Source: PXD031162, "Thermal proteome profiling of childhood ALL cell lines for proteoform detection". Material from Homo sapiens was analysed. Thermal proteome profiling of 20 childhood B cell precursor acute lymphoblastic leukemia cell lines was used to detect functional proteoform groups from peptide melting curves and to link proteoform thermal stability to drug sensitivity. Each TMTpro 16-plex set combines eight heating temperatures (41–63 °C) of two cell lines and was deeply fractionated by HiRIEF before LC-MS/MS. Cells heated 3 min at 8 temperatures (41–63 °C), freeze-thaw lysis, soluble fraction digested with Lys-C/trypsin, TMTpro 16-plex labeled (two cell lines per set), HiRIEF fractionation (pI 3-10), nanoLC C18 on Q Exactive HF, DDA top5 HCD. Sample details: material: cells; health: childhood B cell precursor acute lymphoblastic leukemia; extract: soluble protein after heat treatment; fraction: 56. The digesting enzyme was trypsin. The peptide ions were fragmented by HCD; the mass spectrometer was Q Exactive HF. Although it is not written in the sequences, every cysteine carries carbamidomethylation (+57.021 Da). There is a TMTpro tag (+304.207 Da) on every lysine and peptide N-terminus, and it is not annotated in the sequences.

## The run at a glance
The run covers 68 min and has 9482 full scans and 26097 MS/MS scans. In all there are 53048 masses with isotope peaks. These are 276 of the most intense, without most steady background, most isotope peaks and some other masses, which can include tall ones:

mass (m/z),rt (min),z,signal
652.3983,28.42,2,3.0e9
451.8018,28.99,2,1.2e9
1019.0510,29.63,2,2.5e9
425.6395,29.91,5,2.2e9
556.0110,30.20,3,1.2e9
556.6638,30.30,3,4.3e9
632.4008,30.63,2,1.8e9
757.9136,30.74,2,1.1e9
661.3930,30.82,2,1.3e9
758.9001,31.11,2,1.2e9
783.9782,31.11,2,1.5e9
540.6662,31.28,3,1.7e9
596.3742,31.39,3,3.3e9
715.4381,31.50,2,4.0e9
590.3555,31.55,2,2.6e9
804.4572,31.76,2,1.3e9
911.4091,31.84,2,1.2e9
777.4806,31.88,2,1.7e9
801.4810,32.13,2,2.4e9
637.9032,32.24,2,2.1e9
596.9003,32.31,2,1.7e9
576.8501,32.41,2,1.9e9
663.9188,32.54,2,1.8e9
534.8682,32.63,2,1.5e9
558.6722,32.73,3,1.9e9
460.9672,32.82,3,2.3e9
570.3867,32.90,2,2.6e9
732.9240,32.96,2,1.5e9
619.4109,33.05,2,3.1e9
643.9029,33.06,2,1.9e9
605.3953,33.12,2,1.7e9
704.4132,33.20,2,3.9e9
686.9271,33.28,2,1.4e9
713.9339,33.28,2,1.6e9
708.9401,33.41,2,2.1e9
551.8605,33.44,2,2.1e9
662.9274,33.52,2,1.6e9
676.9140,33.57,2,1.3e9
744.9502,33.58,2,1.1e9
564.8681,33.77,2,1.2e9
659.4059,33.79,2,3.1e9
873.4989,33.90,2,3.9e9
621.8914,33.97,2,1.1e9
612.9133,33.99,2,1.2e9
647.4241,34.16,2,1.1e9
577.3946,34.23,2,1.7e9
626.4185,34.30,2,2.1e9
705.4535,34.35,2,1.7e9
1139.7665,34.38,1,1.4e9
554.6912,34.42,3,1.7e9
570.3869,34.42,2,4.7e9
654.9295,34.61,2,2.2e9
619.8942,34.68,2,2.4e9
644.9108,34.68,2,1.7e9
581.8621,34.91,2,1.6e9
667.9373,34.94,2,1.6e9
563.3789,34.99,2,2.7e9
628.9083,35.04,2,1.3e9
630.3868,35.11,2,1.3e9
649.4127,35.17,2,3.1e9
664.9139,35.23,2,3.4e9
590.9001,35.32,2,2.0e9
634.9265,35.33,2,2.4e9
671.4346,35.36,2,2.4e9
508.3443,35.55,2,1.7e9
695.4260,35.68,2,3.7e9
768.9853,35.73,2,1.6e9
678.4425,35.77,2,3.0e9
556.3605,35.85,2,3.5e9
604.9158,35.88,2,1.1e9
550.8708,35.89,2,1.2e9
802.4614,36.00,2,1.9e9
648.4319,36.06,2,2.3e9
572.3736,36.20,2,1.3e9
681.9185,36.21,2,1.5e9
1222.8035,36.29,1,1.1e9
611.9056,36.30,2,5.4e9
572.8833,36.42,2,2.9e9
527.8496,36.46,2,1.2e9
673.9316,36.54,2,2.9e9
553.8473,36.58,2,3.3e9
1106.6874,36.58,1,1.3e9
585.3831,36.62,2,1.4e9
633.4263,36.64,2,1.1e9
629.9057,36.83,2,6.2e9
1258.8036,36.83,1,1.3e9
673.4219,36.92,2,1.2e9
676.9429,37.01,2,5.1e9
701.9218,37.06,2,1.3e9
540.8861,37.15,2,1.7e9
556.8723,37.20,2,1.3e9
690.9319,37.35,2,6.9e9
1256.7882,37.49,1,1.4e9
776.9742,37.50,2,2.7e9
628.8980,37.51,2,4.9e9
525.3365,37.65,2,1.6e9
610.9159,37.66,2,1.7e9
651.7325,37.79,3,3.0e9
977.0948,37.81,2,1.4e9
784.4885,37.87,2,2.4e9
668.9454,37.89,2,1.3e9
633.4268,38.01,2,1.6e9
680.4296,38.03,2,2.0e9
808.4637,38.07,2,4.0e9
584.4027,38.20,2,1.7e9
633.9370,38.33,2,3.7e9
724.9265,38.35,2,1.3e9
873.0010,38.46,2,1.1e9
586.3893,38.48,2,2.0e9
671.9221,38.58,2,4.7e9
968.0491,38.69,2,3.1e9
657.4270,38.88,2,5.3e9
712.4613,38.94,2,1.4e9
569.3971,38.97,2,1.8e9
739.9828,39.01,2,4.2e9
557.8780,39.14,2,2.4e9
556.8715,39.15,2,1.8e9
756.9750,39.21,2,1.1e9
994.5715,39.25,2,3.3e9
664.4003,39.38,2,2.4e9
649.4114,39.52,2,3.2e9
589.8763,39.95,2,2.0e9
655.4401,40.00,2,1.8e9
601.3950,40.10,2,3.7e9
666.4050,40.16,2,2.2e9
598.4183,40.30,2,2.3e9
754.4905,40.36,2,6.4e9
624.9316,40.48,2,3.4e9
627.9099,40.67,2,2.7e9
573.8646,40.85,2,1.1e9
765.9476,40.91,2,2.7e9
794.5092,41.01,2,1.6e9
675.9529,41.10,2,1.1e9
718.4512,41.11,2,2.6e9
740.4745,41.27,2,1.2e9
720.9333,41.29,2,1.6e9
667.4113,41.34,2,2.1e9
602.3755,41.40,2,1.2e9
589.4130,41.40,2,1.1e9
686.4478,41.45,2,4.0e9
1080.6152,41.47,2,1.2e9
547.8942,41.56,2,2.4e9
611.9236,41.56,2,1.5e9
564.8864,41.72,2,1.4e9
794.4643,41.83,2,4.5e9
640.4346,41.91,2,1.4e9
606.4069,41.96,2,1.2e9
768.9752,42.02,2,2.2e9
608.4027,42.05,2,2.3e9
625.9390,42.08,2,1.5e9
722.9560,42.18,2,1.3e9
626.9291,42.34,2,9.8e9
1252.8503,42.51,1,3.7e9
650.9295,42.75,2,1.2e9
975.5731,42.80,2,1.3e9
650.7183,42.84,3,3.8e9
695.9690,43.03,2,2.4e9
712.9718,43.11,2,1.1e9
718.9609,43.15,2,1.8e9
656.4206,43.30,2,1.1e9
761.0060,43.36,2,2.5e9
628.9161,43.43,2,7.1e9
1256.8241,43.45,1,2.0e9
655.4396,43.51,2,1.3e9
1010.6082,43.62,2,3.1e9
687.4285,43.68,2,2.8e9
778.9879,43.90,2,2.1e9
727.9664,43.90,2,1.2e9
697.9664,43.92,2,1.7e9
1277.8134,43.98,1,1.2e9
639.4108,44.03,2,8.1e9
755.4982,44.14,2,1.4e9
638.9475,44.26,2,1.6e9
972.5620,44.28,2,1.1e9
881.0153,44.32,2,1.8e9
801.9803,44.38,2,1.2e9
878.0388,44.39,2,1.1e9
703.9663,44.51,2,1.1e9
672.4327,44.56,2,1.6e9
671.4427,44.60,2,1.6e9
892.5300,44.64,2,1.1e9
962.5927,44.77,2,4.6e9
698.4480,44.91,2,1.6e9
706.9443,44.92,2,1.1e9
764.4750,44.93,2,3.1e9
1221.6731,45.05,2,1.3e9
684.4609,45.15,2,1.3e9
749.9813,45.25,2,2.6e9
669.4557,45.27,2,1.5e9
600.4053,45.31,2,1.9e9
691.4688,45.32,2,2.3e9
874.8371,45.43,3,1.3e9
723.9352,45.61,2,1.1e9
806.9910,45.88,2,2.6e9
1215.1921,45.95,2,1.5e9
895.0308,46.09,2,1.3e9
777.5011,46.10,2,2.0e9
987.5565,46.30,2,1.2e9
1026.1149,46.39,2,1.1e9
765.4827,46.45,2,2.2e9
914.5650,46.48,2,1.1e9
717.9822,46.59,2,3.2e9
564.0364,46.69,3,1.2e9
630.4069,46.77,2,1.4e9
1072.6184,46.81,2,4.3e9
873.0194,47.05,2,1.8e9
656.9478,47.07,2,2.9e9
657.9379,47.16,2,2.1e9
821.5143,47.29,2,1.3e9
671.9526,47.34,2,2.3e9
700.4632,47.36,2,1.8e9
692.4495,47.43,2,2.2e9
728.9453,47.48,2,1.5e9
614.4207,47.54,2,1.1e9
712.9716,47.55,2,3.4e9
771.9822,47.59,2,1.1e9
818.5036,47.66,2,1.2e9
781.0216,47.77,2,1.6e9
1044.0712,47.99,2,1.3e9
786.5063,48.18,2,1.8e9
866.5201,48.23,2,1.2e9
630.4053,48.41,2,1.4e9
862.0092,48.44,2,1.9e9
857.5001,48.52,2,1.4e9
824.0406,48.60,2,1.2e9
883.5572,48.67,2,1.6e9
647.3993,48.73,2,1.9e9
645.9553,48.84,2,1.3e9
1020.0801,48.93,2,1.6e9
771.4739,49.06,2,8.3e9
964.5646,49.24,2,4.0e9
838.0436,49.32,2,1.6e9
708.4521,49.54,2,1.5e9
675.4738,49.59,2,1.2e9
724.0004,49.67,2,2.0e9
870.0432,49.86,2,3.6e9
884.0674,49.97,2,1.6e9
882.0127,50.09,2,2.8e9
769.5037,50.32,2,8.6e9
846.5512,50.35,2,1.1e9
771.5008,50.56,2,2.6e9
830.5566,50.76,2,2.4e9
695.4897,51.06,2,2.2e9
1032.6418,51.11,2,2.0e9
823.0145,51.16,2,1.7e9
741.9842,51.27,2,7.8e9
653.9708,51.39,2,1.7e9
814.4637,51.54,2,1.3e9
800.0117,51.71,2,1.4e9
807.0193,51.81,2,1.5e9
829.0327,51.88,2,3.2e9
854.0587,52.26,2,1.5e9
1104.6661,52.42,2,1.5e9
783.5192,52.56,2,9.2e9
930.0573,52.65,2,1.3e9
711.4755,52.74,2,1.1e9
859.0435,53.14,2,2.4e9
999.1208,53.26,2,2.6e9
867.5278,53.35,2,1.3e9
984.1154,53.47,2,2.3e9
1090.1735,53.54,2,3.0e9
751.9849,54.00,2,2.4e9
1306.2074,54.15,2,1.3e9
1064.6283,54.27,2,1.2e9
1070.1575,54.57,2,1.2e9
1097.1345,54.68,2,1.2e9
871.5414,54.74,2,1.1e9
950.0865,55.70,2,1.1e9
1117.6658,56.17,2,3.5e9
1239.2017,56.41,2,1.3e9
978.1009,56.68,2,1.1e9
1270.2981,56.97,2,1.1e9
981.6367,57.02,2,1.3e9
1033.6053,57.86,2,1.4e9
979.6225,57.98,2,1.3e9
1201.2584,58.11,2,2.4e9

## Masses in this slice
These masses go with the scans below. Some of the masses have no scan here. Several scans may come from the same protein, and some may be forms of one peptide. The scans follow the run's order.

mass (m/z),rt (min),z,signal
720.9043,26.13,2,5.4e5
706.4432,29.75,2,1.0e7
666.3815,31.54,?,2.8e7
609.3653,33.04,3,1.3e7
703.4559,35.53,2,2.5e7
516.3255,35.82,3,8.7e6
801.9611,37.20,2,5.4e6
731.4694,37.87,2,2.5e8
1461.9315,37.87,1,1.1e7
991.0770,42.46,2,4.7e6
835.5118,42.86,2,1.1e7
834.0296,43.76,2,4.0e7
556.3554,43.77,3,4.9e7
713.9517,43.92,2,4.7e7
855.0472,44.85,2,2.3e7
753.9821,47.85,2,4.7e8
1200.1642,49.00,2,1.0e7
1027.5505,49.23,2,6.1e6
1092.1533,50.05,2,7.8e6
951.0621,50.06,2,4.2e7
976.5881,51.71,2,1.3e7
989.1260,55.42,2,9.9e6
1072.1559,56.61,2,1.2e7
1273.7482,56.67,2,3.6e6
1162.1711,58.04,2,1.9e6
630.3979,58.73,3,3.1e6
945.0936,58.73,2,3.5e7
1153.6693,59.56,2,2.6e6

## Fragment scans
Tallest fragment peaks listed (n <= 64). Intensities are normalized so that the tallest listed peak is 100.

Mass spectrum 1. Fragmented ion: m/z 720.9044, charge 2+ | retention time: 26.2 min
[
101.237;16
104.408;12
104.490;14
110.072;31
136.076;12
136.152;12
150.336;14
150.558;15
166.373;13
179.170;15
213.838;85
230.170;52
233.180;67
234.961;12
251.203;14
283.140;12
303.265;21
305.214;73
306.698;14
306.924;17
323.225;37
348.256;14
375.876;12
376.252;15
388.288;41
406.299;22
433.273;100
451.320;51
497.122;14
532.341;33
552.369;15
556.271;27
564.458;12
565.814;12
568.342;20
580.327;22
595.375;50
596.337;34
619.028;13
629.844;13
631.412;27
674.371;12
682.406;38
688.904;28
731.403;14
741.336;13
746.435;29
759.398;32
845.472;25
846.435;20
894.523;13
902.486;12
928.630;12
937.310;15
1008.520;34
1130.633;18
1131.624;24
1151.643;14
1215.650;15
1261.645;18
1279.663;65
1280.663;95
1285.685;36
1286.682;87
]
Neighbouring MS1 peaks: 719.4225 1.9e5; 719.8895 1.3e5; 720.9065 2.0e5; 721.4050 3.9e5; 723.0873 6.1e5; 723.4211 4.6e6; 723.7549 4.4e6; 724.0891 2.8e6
Proposed peptide: QYYSGSK (prob. 95%)
Protein: Centromere protein F (CENPF, P49454)
Peak assignments:
imm. Y 136.076
intact tag 305.214
b1 433.273
y1 451.320
a2 568.342
y3 595.375
b2 596.337
y4 682.406
a3 731.403
b3 759.398
y5 845.472
b4 846.435

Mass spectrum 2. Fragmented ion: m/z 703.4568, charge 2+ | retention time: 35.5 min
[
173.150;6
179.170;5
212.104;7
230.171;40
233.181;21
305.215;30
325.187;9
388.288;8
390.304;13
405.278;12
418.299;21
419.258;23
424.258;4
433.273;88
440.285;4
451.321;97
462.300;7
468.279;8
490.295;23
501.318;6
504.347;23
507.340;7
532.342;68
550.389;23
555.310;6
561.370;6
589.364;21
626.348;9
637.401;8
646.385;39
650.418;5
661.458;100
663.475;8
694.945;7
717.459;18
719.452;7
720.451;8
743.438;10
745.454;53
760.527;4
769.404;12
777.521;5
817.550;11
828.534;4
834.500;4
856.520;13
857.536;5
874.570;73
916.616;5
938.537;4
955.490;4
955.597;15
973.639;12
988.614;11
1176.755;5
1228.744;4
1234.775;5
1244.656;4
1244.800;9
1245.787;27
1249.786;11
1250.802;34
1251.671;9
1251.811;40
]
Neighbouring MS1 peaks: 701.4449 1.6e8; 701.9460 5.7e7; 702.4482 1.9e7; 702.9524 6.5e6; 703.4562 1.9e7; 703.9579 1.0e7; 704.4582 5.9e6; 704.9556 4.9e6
Proposed peptide: NAVGVPIK (prob. 99%)
Protein: Intermembrane lipid transfer protein VPS13C (VPS13C, Q709C8)
Peak assignments:
intact tag 305.215
b1 419.258
y1 451.321
a2 462.300
b2 490.295
a3 561.370
b3 589.364
b4 646.385
y3 661.458
p-NH3 2+ 694.945
a5 717.459
b5 745.454
y4 760.527
y5 817.550
y6 916.616
b7 955.597

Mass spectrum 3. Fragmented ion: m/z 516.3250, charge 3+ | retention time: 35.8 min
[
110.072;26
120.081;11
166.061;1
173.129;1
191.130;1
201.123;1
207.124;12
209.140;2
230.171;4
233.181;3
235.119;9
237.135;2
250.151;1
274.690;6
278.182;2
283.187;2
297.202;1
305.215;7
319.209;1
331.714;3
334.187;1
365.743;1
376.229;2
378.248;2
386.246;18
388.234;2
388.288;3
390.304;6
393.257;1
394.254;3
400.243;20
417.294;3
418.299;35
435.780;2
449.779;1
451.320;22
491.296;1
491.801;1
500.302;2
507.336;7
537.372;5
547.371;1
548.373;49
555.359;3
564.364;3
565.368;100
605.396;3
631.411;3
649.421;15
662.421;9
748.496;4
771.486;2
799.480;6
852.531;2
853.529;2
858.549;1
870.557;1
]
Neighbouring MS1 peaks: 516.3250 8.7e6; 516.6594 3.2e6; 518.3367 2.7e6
Proposed peptide: LFPHVTPK (prob. 99%)
Protein: Ceramide transfer protein (CERT1, Q9Y5P4)
Peak assignments:
imm. H 110.072
imm. F 120.081
int. VT-CO 173.129
int. VT 201.123
int. PH-CO 207.124
int. HV-CO 209.140
int. PH 235.119
int. HV 237.135
y2 2+ 274.690
intact tag 305.215
int. PHV 334.187
y4-H2O 2+ 365.743
a1 390.304
b4 2+ 400.243
b1 418.299
b5 2+ 449.779
y1 451.320
b6-H2O 2+ 491.296
y6 2+ 491.801
b6 2+ 500.302
a2 537.372
y2 548.373
b2 565.368
y3-H2O 631.411
y3 649.421
b3 662.421
y4 748.496
a4 771.486
b4 799.480

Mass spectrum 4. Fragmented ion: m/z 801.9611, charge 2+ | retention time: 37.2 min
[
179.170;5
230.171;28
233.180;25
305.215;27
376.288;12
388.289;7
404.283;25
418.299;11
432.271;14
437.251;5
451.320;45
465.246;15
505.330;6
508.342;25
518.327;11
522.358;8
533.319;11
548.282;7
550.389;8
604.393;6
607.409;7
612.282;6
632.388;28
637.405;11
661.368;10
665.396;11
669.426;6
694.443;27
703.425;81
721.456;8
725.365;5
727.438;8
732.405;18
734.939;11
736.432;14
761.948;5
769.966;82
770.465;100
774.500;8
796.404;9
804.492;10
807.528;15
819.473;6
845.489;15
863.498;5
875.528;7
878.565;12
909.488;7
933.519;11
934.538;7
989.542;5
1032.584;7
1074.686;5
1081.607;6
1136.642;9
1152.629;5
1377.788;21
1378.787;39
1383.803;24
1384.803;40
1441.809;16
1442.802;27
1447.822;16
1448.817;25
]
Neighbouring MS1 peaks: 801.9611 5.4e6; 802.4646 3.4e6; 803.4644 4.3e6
Proposed peptide: CM[Oxidation]LALGSVK (prob. 85%)
Protein: Importin-9 (IPO9, Q96P70)
Peak assignments:
intact tag 305.215
a1 437.251
y1 451.320
b1 465.246
b2-CH4SO 548.282
y2 550.389
b2 612.282
b3-CH4SO 661.368
y4 694.443
b3 725.365
b4-CH4SO 732.405
p-CH4SO 2+ 769.966
p-CH4SO 2+ M+1 770.465
b4 796.404
y5 807.528
b5-CH4SO 845.489
y6 878.565
b5 909.488
b7-CH4SO 989.542
y8-CH4SO 1074.686

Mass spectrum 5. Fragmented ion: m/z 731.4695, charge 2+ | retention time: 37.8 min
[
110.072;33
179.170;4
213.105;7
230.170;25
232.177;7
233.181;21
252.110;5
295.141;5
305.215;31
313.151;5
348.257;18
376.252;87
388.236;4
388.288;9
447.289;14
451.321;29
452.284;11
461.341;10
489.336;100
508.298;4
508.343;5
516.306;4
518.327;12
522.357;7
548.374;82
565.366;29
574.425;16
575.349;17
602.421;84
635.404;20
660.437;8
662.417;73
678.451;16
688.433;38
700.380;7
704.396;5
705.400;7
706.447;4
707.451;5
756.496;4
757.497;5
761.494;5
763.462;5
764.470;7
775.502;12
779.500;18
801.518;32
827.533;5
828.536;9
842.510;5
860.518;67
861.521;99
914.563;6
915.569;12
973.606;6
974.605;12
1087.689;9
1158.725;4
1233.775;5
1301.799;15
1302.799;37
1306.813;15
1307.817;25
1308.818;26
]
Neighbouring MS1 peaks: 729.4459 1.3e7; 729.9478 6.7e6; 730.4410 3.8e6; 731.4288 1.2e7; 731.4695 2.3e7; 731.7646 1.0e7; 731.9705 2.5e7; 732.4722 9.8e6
Proposed peptide: ALLPGASPK (prob. 99%)
Protein: CapZ-interacting protein (RCSD1, Q6JBY9)
Peak assignments:
intact tag 305.215
int. PGAS 313.151
a1 348.257
b1 376.252
y1 451.321
a2 461.341
b2 489.336
y2 548.374
a3 574.425
b3 602.421
y3 635.404
y4-H2O 688.433
y4 706.447
b5 756.496
y5 763.462
b6 827.533
y6-H2O 842.510
y6 860.518
b7 914.563
y7 973.606

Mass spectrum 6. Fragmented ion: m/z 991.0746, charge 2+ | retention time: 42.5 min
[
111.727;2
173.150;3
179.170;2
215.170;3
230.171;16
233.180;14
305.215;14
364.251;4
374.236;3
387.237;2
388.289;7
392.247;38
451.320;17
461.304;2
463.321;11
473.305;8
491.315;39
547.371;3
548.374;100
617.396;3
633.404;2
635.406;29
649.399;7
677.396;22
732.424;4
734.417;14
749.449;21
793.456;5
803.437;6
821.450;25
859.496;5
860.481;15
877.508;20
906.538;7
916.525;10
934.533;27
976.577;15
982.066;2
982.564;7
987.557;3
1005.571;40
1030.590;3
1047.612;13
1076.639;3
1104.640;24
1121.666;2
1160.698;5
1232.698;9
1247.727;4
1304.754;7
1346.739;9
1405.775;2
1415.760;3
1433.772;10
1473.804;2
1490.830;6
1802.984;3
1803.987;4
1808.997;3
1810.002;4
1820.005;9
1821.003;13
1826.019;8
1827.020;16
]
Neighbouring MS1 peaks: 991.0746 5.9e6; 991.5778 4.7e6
Proposed peptide: SVWGSLAVQNSPK (prob. 99%)
Protein: Negative elongation factor E (NELFE, P18615)
Peak assignments:
intact tag 305.215
a1 364.251
b1 392.247
y1 451.320
a2 463.321
b2-H2O 473.305
b2 491.315
y2 548.374
y3-H2O 617.396
y3 635.406
a3 649.399
b3 677.396
y4-NH3 732.424
b4 734.417
y4 749.449
a5 793.456
b5-H2O 803.437
b5 821.450
y5-H2O 859.496
y5-NH3 860.481
y5 877.508
a6 906.538
b6-H2O 916.525
b6 934.533
y6 976.577
p-H2O 2+ 982.066
p-NH3 2+ 982.564
b7-H2O 987.557
b7 1005.571
y7-NH3 1030.590
y7 1047.612
a8 1076.639
b8 1104.640
y8 1160.698
b9 1232.698
y9 1247.727
y10 1304.754
b10 1346.739
a11 1405.775
b11-H2O 1415.760
b11 1433.772
y11-NH3 1473.804
y11 1490.830

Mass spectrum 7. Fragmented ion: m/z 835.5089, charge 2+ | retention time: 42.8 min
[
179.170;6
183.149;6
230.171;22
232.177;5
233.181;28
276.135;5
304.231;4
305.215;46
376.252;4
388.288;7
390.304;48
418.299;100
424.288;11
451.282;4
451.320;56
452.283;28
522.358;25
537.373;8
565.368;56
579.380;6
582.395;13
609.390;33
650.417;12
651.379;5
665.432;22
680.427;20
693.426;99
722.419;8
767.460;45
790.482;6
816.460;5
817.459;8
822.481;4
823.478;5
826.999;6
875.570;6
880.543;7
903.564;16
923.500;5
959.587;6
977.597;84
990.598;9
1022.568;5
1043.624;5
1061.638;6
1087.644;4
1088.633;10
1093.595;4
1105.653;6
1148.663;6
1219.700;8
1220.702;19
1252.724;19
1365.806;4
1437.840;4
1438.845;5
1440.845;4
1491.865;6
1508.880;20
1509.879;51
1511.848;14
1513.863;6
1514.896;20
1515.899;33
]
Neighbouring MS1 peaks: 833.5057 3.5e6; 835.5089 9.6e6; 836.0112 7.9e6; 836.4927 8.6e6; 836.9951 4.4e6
Proposed peptide: IFQPISASAK (prob. 99%)
Protein: Intermembrane lipid transfer protein VPS13C (VPS13C, Q709C8)
Peak assignments:
int. FQ 276.135
intact tag 305.215
a1 390.304
b1 418.299
y1 451.320
y2 522.358
a2 537.373
b2 565.368
y3 609.390
a3 665.432
y4 680.427
b3 693.426
y5 767.460
b4 790.482
p-NH3 2+ 826.999
a5 875.570
y6 880.543
b5 903.564
y7-H2O 959.587
y7 977.597
b6 990.598
b7-H2O 1043.624
b7 1061.638
y8-H2O 1087.644
y8-NH3 1088.633
y8 1105.653
b8 1148.663
b9 1219.700
y9 1252.724

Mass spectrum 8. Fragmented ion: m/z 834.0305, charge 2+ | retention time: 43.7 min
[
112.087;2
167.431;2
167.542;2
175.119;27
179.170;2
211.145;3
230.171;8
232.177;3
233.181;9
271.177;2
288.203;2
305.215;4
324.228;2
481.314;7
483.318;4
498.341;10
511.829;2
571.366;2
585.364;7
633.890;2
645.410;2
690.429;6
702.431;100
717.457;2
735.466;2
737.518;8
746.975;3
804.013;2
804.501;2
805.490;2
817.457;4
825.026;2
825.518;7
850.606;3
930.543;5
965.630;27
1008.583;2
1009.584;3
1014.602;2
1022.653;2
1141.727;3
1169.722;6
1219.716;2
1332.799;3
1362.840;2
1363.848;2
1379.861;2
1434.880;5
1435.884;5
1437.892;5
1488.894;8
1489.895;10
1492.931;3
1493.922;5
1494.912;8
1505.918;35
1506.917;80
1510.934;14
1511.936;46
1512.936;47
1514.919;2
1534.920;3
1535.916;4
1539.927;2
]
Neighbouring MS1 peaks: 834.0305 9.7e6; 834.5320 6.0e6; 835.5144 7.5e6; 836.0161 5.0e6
Proposed peptide: KLDGFPLLR (prob. 99%)
Protein: U2 small nuclear ribonucleoprotein A' (SNRPA1, P09661)
Peak assignments:
imm. R-NH3 112.087
y1 175.119
int. PL 211.145
y2-NH3 271.177
y2 288.203
intact tag 305.215
int. PLL 324.228
y4-NH3 481.314
y4 498.341
b4 2+ 511.829
b5 2+ 585.364
b6 2+ 633.890
y5 645.410
b7 2+ 690.429
y6 702.431
b1 737.518
b8 2+ 746.975
y7 817.457
p-H2O 2+ 825.026
p-NH3 2+ 825.518
b2 850.606
y8 930.543
b3 965.630
b4 1022.653
a5 1141.727
b5 1169.722
b7-NH3 1362.840
b7-NH3 M+1 1363.848
b7 1379.861
b8 1492.931
b8 M+1 1493.922
b8 M+2 1494.912

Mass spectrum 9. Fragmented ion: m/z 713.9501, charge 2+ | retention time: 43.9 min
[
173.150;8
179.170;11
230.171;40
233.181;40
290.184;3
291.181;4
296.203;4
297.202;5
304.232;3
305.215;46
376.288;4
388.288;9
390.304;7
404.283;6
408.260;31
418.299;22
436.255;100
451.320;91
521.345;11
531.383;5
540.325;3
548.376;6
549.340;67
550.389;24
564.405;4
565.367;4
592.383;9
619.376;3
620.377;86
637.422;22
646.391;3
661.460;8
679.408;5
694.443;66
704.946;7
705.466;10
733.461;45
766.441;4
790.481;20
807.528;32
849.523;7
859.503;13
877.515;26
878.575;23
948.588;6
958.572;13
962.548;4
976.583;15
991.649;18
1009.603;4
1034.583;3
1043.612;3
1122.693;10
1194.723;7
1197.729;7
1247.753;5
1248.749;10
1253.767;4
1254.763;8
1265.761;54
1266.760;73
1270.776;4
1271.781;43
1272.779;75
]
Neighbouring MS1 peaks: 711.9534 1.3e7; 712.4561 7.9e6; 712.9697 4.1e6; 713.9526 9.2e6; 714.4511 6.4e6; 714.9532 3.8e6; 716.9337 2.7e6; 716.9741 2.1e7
Against scan 4, this peptide measures about 176.02 Da lighter. The peaks in common include that scan's y1, y2, y4 and y5. Moved by the same mass: that scan's b2 to 436.255 (b1 here), b3 to 549.340 (b2 here), b4 to 620.377 (b3 here), b5 to 733.461 (b4 here).
Proposed peptide: MLALGSVK (prob. 99%)
Protein: Importin-9 (IPO9, Q96P70)
Peak assignments:
intact tag 305.215
a1 408.260
b1 436.255
y1 451.320
a2 521.345
b2 549.340
y2 550.389
a3 592.383
b3 620.377
y3 637.422
y4 694.443
p-H2O 2+ 704.946
a4 705.466
b4 733.461
b5 790.481
y5 807.528
a6 849.523
b6-H2O 859.503
b6 877.515
a7 948.588
b7-H2O 958.572
b7 976.583
y7 991.649

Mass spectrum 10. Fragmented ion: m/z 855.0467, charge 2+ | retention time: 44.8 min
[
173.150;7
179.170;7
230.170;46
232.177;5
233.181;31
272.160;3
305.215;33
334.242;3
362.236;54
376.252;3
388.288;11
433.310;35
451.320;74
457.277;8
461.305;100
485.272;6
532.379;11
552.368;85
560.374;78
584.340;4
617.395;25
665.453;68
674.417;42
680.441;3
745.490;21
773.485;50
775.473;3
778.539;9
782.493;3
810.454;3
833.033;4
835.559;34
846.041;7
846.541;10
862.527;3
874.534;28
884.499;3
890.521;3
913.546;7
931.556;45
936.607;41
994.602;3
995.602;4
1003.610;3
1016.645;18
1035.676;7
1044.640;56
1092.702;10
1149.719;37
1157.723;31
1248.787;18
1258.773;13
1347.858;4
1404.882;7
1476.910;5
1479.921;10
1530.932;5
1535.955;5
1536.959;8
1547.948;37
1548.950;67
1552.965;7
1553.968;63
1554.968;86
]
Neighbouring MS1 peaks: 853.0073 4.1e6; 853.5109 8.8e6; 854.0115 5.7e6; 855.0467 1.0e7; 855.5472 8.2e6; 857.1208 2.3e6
Proposed peptide: GVVGGVTGIITK (prob. 99%)
Protein: Intermembrane lipid transfer protein VPS13C (VPS13C, Q709C8)
Peak assignments:
int. TGI 272.160
intact tag 305.215
a1 334.242
b1 362.236
a2 433.310
y1 451.320
b2 461.305
a3 532.379
y2 552.368
b3 560.374
b4 617.395
y3 665.453
b5 674.417
a6 745.490
b6 773.485
y4 778.539
y5 835.559
p-H2O 2+ 846.041
p-NH3 2+ 846.541
b7 874.534
b8-H2O 913.546
b8 931.556
y6 936.607
a9 1016.645
y7 1035.676
b9 1044.640
y8 1092.702
y9 1149.719
b10 1157.723
y10 1248.787
b11 1258.773
y11 1347.858

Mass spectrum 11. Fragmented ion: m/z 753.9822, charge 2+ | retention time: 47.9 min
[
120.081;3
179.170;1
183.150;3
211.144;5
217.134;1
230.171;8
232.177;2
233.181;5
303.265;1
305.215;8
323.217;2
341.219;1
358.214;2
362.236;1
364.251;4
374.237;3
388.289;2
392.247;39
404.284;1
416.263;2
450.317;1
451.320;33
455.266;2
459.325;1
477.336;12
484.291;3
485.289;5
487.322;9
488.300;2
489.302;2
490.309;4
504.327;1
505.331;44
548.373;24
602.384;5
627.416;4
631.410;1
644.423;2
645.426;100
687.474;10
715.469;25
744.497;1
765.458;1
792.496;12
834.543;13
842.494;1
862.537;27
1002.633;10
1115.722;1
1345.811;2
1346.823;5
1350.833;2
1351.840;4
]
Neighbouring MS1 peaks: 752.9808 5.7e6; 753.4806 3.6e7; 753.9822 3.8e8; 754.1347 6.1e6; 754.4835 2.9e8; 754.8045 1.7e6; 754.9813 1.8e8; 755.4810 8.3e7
Proposed peptide: SLPLFPPK (prob. 99%)
Protein: CapZ-interacting protein (RCSD1, Q6JBY9)
Peak assignments:
imm. F 120.081
int. LP-CO 183.150
int. LP 211.144
intact tag 305.215
int. PLF 358.214
a1 364.251
b1 392.247
y1 451.320
int. PLFP 455.266
a2 477.336
b2-H2O 487.322
b2 505.331
y2 548.373
b3 602.384
y3-H2O 627.416
y3 645.426
a4 687.474
b4 715.469
y4 792.496
a5 834.543
b5 862.537
y6 1002.633
y7 1115.722

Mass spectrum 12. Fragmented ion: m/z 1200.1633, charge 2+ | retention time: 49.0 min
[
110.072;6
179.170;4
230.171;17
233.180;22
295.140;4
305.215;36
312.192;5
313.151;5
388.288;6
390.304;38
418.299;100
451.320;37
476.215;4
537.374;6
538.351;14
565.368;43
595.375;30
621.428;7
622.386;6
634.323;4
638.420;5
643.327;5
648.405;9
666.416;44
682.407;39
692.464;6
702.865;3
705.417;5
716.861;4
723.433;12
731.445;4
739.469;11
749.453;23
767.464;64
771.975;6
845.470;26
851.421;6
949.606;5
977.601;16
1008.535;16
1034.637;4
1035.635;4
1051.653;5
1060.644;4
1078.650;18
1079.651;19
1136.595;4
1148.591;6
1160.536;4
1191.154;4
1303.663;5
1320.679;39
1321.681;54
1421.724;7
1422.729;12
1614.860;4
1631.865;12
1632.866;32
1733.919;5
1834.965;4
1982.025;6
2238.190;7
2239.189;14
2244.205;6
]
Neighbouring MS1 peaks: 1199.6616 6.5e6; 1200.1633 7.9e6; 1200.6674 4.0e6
Proposed peptide: IFTTPLTPSQYYSGSK with an M+1 precursor (prob. 90%)
Protein: Centromere protein F (CENPF, P49454)
Peak assignments:
int. PSQ-H2O 295.140
intact tag 305.215
int. TPL 312.192
int. PSQ 313.151
a1 390.304
b1 418.299
y1 451.320
int. PSQY 476.215
a2 537.374
y2 538.351
b2 565.368
y3 595.375
a3 638.420
b3-H2O 648.405
b3 666.416
y4 682.407
a4 739.469
b4-H2O 749.453
b4 767.464
y5 845.470
a6 949.606
b6 977.601
y6 1008.535
b7-H2O 1060.644
b7 1078.650
b7 M+1 1079.651
y7 1136.595
p-NH3 2+ 1191.154
y9 1320.679
y9 M+1 1321.681
y10 1421.724
y10 M+1 1422.729
y12 1631.865
y12 M+1 1632.866

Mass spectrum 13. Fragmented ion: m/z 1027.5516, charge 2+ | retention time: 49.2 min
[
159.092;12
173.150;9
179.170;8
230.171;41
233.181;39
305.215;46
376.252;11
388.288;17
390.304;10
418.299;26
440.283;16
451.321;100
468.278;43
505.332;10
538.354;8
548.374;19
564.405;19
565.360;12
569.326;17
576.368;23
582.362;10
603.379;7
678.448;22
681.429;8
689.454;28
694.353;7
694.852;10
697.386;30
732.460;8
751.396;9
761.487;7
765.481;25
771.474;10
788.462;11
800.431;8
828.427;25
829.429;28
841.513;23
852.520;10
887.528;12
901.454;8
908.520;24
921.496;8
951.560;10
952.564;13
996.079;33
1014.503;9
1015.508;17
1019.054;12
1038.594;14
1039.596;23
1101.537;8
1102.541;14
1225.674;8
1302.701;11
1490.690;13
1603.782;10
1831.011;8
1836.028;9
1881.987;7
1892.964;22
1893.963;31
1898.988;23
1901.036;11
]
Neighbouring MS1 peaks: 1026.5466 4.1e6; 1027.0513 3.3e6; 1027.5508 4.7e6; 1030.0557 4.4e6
Proposed peptide: YTQMWSWSNIK with an M+2 precursor (prob. 99%)
Protein: Intermembrane lipid transfer protein VPS13C (VPS13C, Q709C8)
Peak assignments:
imm. W 159.092
intact tag 305.215
a1 440.283
y1 451.321
b1 468.278
y2 564.405
b2 569.326
y3 678.448
b3 697.386
y4 765.481
a4 800.431
b4 828.427
b4 M+1 829.429
y5 951.560
y5 M+1 952.564
b5 1014.503
b5 M+1 1015.508
y6 1038.594
y6 M+1 1039.596
b6 1101.537
b6 M+1 1102.541

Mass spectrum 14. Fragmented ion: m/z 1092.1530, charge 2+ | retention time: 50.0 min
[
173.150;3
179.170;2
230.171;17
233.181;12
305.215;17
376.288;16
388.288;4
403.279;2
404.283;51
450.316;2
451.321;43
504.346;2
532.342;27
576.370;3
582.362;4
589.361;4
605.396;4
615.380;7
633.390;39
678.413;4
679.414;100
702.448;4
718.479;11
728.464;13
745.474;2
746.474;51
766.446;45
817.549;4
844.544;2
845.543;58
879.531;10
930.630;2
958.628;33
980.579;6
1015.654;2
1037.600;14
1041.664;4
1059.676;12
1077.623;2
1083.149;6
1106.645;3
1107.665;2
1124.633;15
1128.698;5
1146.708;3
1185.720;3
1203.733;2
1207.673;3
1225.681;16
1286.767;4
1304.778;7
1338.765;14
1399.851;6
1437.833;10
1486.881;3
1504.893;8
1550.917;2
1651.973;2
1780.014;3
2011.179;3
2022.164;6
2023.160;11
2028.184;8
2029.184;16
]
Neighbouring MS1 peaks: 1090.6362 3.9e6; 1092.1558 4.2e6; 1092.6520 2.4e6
Proposed peptide: VQTIVLTSGTLSPMK (prob. 99%)
Protein: Fanconi anemia group J protein (BRIP1, Q9BX63)
Peak assignments:
intact tag 305.215
a1 376.288
b1 404.283
y1 451.321
a2 504.346
b2 532.342
y2 582.362
a3 605.396
b3-H2O 615.380
b3 633.390
y3 679.414
a4 718.479
b4-H2O 728.464
b4 746.474
y4 766.446
a5 817.549
b5 845.543
y5 879.531
a6 930.630
b6 958.628
y6 980.579
y7 1037.600
b7-H2O 1041.664
b7 1059.676
p-H2O 2+ 1083.149
y8 1124.633
b8-H2O 1128.698
b8 1146.708
b9-H2O 1185.720
b9 1203.733
y9-H2O 1207.673
y9 1225.681
b10-H2O 1286.767
b10 1304.778
y10 1338.765
b11-H2O 1399.851
y11 1437.833
b12-H2O 1486.881
b12 1504.893
y12 1550.917
y13 1651.973
y14 1780.014

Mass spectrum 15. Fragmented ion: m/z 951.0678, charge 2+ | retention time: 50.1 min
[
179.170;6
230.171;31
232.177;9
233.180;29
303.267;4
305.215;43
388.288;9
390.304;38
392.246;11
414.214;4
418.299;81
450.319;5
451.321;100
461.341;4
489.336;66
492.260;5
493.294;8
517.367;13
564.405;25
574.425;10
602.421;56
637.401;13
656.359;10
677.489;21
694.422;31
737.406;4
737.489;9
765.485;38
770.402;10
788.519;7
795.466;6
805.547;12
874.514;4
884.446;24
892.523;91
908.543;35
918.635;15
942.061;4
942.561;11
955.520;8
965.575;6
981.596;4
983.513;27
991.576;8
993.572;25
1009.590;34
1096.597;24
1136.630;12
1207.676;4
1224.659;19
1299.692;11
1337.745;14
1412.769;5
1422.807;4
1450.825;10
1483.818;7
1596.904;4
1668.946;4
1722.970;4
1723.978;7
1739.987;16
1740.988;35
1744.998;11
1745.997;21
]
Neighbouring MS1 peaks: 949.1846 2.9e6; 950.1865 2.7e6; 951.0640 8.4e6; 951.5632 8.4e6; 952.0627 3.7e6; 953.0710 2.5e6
Proposed peptide: STYNNVLQLIK (prob. 90%)
Protein: Intermembrane lipid transfer protein VPS13A (VPS13A, Q96RL7)
Peak assignments:
intact tag 305.215
b1 392.246
y1 451.321
b2 493.294
y2 564.405
b3 656.359
y3 677.489
b4 770.402
y4-NH3 788.519
y4 805.547
b5 884.446
y5 918.635
p-H2O 2+ 942.061
p-NH3 2+ 942.561
a6 955.520
b6 983.513
b7 1096.597
b8 1224.659
b9 1337.745
b10 1450.825

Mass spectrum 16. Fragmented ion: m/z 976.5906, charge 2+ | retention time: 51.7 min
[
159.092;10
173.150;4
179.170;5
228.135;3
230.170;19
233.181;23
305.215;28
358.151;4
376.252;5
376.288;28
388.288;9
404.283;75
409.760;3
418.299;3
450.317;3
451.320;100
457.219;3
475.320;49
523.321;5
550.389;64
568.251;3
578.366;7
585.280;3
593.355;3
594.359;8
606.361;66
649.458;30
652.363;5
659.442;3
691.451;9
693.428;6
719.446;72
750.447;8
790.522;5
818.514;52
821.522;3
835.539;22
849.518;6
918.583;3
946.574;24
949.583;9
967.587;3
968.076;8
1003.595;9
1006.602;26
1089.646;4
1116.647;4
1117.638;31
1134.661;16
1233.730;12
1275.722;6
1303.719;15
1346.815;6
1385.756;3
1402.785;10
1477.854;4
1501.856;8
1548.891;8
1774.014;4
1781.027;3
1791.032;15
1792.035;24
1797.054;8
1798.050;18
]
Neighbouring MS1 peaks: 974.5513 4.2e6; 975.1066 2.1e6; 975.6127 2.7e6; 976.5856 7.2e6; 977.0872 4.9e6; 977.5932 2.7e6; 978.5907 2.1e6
Proposed peptide: VAMLVQGNWVVK (prob. 99%)
Protein: DNA-directed RNA polymerase III subunit RPC5 (POLR3E, Q9NVU0)
Peak assignments:
imm. W 159.092
int. VQ 228.135
intact tag 305.215
int. GNW 358.151
a1 376.288
b1 404.283
y1 451.320
int. GNWV 457.219
b2 475.320
y2 550.389
a3 578.366
b3 606.361
y3 649.458
a4 691.451
b4 719.446
a5 790.522
b5 818.514
y4 835.539
a6 918.583
b6 946.574
y5 949.583
p-H2O 2+ 967.587
p-NH3 2+ 968.076
b7 1003.595
y6 1006.602
a8 1089.646
b8 1117.638
y7 1134.661
y8 1233.730
a9 1275.722
b9 1303.719
y9 1346.815
b10-NH3 1385.756
b10 1402.785
y10 1477.854
b11 1501.856
y11 1548.891

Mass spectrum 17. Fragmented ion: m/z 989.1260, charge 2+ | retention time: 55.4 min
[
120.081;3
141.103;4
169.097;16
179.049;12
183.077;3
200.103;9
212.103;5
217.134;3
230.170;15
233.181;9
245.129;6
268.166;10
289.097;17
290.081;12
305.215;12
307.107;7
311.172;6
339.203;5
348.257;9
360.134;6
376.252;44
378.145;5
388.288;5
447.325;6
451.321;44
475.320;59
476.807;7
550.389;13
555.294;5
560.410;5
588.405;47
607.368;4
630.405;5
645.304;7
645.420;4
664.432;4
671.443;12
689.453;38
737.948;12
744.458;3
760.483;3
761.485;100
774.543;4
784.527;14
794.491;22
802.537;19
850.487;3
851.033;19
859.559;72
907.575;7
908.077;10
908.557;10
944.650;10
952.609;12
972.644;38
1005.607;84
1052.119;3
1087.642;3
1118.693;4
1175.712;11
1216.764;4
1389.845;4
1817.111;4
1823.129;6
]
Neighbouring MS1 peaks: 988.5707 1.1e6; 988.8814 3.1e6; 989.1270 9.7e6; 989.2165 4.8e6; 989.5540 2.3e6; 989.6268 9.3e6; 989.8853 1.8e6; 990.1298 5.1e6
Proposed peptide: AVITIGIPFPNVK (prob. 99%)
Protein: Fanconi anemia group J protein (BRIP1, Q9BX63)
Peak assignments:
imm. F 120.081
int. PN 212.103
int. PF-CO 217.134
int. PF 245.129
int. GIP 268.166
intact tag 305.215
int. PNV 311.172
a1 348.257
b1 376.252
a2 447.325
y1 451.321
b2 475.320
y2 550.389
int. PFPNV 555.294
a3 560.410
b3 588.405
y3 664.432
b4-H2O 671.443
b4 689.453
y4-NH3 744.458
y4 761.485
a5 774.543
b5-H2O 784.527
b5 802.537
b6 859.559
y5 908.557
a7 944.650
b7 972.644
y6 1005.607
y7 1118.693
y8 1175.712
b9 1216.764
y10 1389.845

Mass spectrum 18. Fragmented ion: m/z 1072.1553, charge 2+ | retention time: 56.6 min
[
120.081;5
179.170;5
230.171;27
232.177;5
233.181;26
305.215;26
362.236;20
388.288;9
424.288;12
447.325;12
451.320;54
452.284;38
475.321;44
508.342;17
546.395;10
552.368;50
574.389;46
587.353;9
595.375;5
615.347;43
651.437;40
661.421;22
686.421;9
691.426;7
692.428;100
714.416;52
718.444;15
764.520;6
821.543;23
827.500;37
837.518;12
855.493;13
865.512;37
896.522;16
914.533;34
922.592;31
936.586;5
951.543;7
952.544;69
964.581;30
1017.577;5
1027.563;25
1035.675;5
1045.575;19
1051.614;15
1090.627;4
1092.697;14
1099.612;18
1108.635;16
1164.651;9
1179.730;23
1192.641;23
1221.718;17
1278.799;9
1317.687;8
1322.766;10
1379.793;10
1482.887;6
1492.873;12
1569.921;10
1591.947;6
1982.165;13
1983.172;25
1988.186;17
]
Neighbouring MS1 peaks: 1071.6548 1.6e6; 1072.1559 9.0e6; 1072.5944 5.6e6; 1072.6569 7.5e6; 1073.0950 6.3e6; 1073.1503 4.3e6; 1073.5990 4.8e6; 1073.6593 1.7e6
Proposed peptide: GLVSGFVSGITGIVTK (prob. 99%)
Protein: Intermembrane lipid transfer protein VPS13A (VPS13A, Q96RL7)
Peak assignments:
imm. F 120.081
intact tag 305.215
b1 362.236
a2 447.325
y1 451.320
b2 475.321
a3 546.395
y2 552.368
b3 574.389
y3 651.437
b4 661.421
b5 718.444
y4 764.520
y5 821.543
a6 837.518
b6 865.512
y6 922.592
a7 936.586
b7 964.581
y7 1035.675
b8 1051.614
b9-H2O 1090.627
y8 1092.697
b9 1108.635
y9 1179.730
b10 1221.718
y10 1278.799
b11 1322.766
b12 1379.793
y12 1482.887
b13 1492.873
y13 1569.921
b14 1591.947

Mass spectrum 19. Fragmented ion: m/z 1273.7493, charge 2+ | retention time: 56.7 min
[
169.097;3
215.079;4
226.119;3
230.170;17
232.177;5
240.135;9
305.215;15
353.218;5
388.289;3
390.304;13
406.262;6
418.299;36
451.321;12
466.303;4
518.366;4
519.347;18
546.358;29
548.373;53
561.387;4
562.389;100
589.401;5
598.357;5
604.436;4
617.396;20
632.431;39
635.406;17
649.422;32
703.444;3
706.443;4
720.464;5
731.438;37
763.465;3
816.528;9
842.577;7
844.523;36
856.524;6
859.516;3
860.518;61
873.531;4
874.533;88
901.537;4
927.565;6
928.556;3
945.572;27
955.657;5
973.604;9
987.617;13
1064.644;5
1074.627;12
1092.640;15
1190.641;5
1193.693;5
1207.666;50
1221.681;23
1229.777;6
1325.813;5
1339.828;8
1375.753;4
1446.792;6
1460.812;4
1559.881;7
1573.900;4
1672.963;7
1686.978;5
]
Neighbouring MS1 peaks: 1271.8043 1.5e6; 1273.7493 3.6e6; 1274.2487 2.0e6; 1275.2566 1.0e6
Proposed peptide: unidentified

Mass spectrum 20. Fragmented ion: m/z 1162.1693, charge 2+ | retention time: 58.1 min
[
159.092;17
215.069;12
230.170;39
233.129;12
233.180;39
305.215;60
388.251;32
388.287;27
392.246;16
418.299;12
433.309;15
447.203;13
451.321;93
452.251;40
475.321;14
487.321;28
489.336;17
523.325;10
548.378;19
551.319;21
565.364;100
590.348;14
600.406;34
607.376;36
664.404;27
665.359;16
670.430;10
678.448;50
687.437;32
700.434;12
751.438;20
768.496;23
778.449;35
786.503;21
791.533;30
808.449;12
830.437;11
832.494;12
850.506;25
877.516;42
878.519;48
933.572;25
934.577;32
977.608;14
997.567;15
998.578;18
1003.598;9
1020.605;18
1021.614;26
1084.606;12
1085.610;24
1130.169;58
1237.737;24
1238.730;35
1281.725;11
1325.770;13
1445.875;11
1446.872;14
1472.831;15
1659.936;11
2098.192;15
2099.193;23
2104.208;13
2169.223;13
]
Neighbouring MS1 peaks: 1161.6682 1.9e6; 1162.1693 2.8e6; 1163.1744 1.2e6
Proposed peptide: M[Oxidation]VLSVFSPYWLINK with an M+2 precursor (prob. 99%)
Protein: Intermembrane lipid transfer protein VPS13C (VPS13C, Q709C8)
Peak assignments:
imm. W 159.092
intact tag 305.215
y1-H2O 433.309
int. PYW 447.203
y1 451.321
b1 452.251
b2-CH4SO 487.321
a2 523.325
b2 551.319
y2 565.364
b3-CH4SO 600.406
b3 664.404
y3 678.448
b4-CH4SO 687.437
b4 751.438
b5-CH4SO 786.503
y4 791.533
b5-H2O 832.494
b5 850.506
b6-CH4SO 933.572
b6-CH4SO M+1 934.577
y5 977.608
b6 997.567
b6 M+1 998.578
b7-CH4SO 1020.605
b7-CH4SO M+1 1021.614
b7 1084.606
b7 M+1 1085.610
y7 1237.737
y7 M+1 1238.730

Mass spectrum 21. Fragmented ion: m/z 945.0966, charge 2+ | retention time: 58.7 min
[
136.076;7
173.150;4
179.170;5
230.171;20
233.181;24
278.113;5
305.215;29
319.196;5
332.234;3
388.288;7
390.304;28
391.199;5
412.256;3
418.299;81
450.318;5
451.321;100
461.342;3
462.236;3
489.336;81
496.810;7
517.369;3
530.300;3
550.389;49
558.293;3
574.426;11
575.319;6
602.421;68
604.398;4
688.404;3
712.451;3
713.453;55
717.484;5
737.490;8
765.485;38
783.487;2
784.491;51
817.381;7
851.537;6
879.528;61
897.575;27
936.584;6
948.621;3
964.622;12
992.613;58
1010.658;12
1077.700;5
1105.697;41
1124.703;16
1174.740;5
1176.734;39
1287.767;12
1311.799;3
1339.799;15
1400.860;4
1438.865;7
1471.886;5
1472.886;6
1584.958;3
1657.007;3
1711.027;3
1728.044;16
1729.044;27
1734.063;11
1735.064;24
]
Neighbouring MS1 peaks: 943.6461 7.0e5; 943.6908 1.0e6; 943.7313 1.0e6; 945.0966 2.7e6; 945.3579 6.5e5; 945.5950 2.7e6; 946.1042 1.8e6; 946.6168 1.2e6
Proposed peptide: LALYNLLAYVK (prob. 99%)
Protein: Interferon-induced protein with tetratricopeptide repeats 5 (IFIT5, Q13325)
Peak assignments:
imm. Y 136.076
int. YN 278.113
intact tag 305.215
a1 390.304
int. LYN 391.199
int. NLLA 412.256
b1 418.299
y1 451.321
a2 461.342
int. ALYN 462.236
b2 489.336
y2 550.389
a3 574.426
b3 602.421
y3 713.453
a4 737.490
b4 765.485
y4 784.491
a5 851.537
b5 879.528
y5 897.575
p-NH3 2+ 936.584
a6 964.622
b6 992.613
y6 1010.658
a7 1077.700
b7 1105.697
y7 1124.703
b8 1176.734
y8 1287.767
a9 1311.799
b9 1339.799
y9 1400.860
b10 1438.865
y10 1471.886
y10 M+1 1472.886

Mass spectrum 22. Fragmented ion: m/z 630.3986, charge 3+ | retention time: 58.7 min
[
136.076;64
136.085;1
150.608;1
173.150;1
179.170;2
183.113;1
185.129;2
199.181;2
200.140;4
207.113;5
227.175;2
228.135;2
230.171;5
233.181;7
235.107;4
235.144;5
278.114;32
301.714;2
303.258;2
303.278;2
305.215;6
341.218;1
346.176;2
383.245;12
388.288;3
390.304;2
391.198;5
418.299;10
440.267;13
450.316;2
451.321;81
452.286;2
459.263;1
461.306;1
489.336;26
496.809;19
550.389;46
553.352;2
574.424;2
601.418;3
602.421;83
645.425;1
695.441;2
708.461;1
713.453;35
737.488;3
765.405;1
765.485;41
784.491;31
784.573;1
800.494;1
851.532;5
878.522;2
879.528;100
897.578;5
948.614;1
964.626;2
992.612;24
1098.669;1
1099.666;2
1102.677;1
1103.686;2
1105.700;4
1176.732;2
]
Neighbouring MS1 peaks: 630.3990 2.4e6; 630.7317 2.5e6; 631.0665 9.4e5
Same neutral mass as scan 21, at another charge and at about the same time. Recurring here: that scan's b6, b7, b8, y1, y2, y3, y4 and y5.
Proposed peptide: LALYNLLAYVK (prob. 99%)
Protein: Interferon-induced protein with tetratricopeptide repeats 5 (IFIT5, Q13325)
Peak assignments:
imm. Y 136.076
int. AL 185.129
int. LL-CO 199.181
int. NL-CO 200.140
int. AY-CO 207.113
int. LL 227.175
int. NL 228.135
int. AY 235.107
int. YN 278.114
intact tag 305.215
int. NLL 341.218
a1 390.304
int. LYN 391.198
b1 418.299
y1 451.321
b2 489.336
y2 550.389
a3 574.424
b3 602.421
y3-H2O 695.441
y3 713.453
a4 737.488
b4 765.485
y4 784.491
a5 851.532
b5 879.528
y5 897.578
b6 992.612
b7 1105.700
b8 1176.732

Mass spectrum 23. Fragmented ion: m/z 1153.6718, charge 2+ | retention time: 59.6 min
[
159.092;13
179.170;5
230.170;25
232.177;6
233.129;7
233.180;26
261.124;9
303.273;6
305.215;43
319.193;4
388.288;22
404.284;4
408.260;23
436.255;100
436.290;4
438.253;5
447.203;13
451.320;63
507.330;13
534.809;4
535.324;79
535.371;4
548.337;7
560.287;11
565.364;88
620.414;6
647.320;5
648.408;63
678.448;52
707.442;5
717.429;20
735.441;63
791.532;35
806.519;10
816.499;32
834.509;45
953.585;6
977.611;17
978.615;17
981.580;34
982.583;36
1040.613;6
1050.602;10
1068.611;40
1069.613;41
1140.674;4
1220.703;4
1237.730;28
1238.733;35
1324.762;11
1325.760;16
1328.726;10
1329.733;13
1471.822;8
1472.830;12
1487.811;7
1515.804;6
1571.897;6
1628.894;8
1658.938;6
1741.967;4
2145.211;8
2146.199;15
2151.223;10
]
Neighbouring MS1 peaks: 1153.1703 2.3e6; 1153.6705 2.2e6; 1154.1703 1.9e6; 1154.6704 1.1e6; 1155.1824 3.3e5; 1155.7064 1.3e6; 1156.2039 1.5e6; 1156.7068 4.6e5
Proposed peptide: MVLSVFSPYWLINK with an M+1 precursor (prob. 99%)
Protein: Intermembrane lipid transfer protein VPS13C (VPS13C, Q709C8)
Peak assignments:
imm. W 159.092
int. PY-CO 233.129
int. PY 261.124
intact tag 305.215
a1 408.260
b1 436.255
int. PYW 447.203
y1 451.320
a2 507.330
b2 535.324
y2-NH3 548.337
int. PYWL 560.287
y2 565.364
a3 620.414
b3 648.408
y3 678.448
a4 707.442
b4-H2O 717.429
b4 735.441
y4 791.532
a5 806.519
b5-H2O 816.499
b5 834.509
a6 953.585
y5 977.611
y5 M+1 978.615
b6 981.580
b6 M+1 982.583
a7 1040.613
b7-H2O 1050.602
b7 1068.611
b7 M+1 1069.613
y6 1140.674
y7-NH3 1220.703
y7 1237.730
y7 M+1 1238.733
y8 1324.762
y8 M+1 1325.760
b9 1328.726
b9 M+1 1329.733
y9 1471.822
y9 M+1 1472.830

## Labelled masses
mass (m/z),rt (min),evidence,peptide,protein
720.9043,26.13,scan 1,QYYSGSK,CENPF
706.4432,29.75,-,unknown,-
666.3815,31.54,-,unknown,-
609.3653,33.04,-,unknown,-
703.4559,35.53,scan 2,NAVGVPIK,VPS13C
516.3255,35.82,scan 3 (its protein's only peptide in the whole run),LFPHVTPK,CERT1 (rests on one peptide)
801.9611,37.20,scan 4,CM[Oxidation]LALGSVK,IPO9
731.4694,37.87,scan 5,ALLPGASPK,RCSD1
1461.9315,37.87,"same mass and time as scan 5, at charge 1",ALLPGASPK,RCSD1
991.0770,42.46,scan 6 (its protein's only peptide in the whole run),SVWGSLAVQNSPK,NELFE (rests on one peptide)
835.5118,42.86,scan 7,IFQPISASAK,VPS13C
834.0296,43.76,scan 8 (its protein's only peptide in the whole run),KLDGFPLLR,SNRPA1 (rests on one peptide)
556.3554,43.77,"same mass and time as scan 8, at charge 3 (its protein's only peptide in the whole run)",KLDGFPLLR,SNRPA1 (rests on one peptide)
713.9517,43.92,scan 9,MLALGSVK,IPO9
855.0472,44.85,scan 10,GVVGGVTGIITK,VPS13C
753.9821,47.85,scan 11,SLPLFPPK,RCSD1
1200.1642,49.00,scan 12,IFTTPLTPSQYYSGSK with an M+1 precursor,CENPF
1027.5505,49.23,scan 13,YTQMWSWSNIK with an M+2 precursor,VPS13C
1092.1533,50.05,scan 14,VQTIVLTSGTLSPMK,BRIP1
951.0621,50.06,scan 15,STYNNVLQLIK,VPS13A
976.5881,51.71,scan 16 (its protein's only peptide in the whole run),VAMLVQGNWVVK,POLR3E (rests on one peptide)
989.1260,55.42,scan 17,AVITIGIPFPNVK,BRIP1
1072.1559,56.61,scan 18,GLVSGFVSGITGIVTK,VPS13A
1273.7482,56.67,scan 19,unknown,-
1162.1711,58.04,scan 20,M[Oxidation]VLSVFSPYWLINK with an M+2 precursor,VPS13C
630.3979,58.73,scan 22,LALYNLLAYVK,IFIT5
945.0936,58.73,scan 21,LALYNLLAYVK,IFIT5
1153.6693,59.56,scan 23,MVLSVFSPYWLINK with an M+1 precursor,VPS13C

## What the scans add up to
- Scans 1 and 12: 2 peptides of Centromere protein F (CENPF, P49454). These scans cover residues 148-163 of its 3114 residues.
- Scans 2, 7, 10, 13, 20 and 23: 5 peptides of Intermembrane lipid transfer protein VPS13C (VPS13C, Q709C8). These scans cover residues 295-304, 389-399, 2428-2435, 2764-2777 and 3527-3538 of its 3753 residues.
- Scans 4 and 9: 2 peptides of Importin-9 (IPO9, Q96P70). These scans cover residues 450-458 of its 1041 residues.
- Scans 5 and 11: 2 peptides of CapZ-interacting protein (RCSD1, Q6JBY9). These scans cover residues 50-57 and 99-107 of its 416 residues.
- Scans 14 and 17: 2 peptides of Fanconi anemia group J protein (BRIP1, Q9BX63). These scans cover residues 607-621 and 778-790 of its 1249 residues.
- Scans 15 and 18: 2 peptides of Intermembrane lipid transfer protein VPS13A (VPS13A, Q96RL7). These scans cover residues 978-988 and 2966-2981 of its 3174 residues.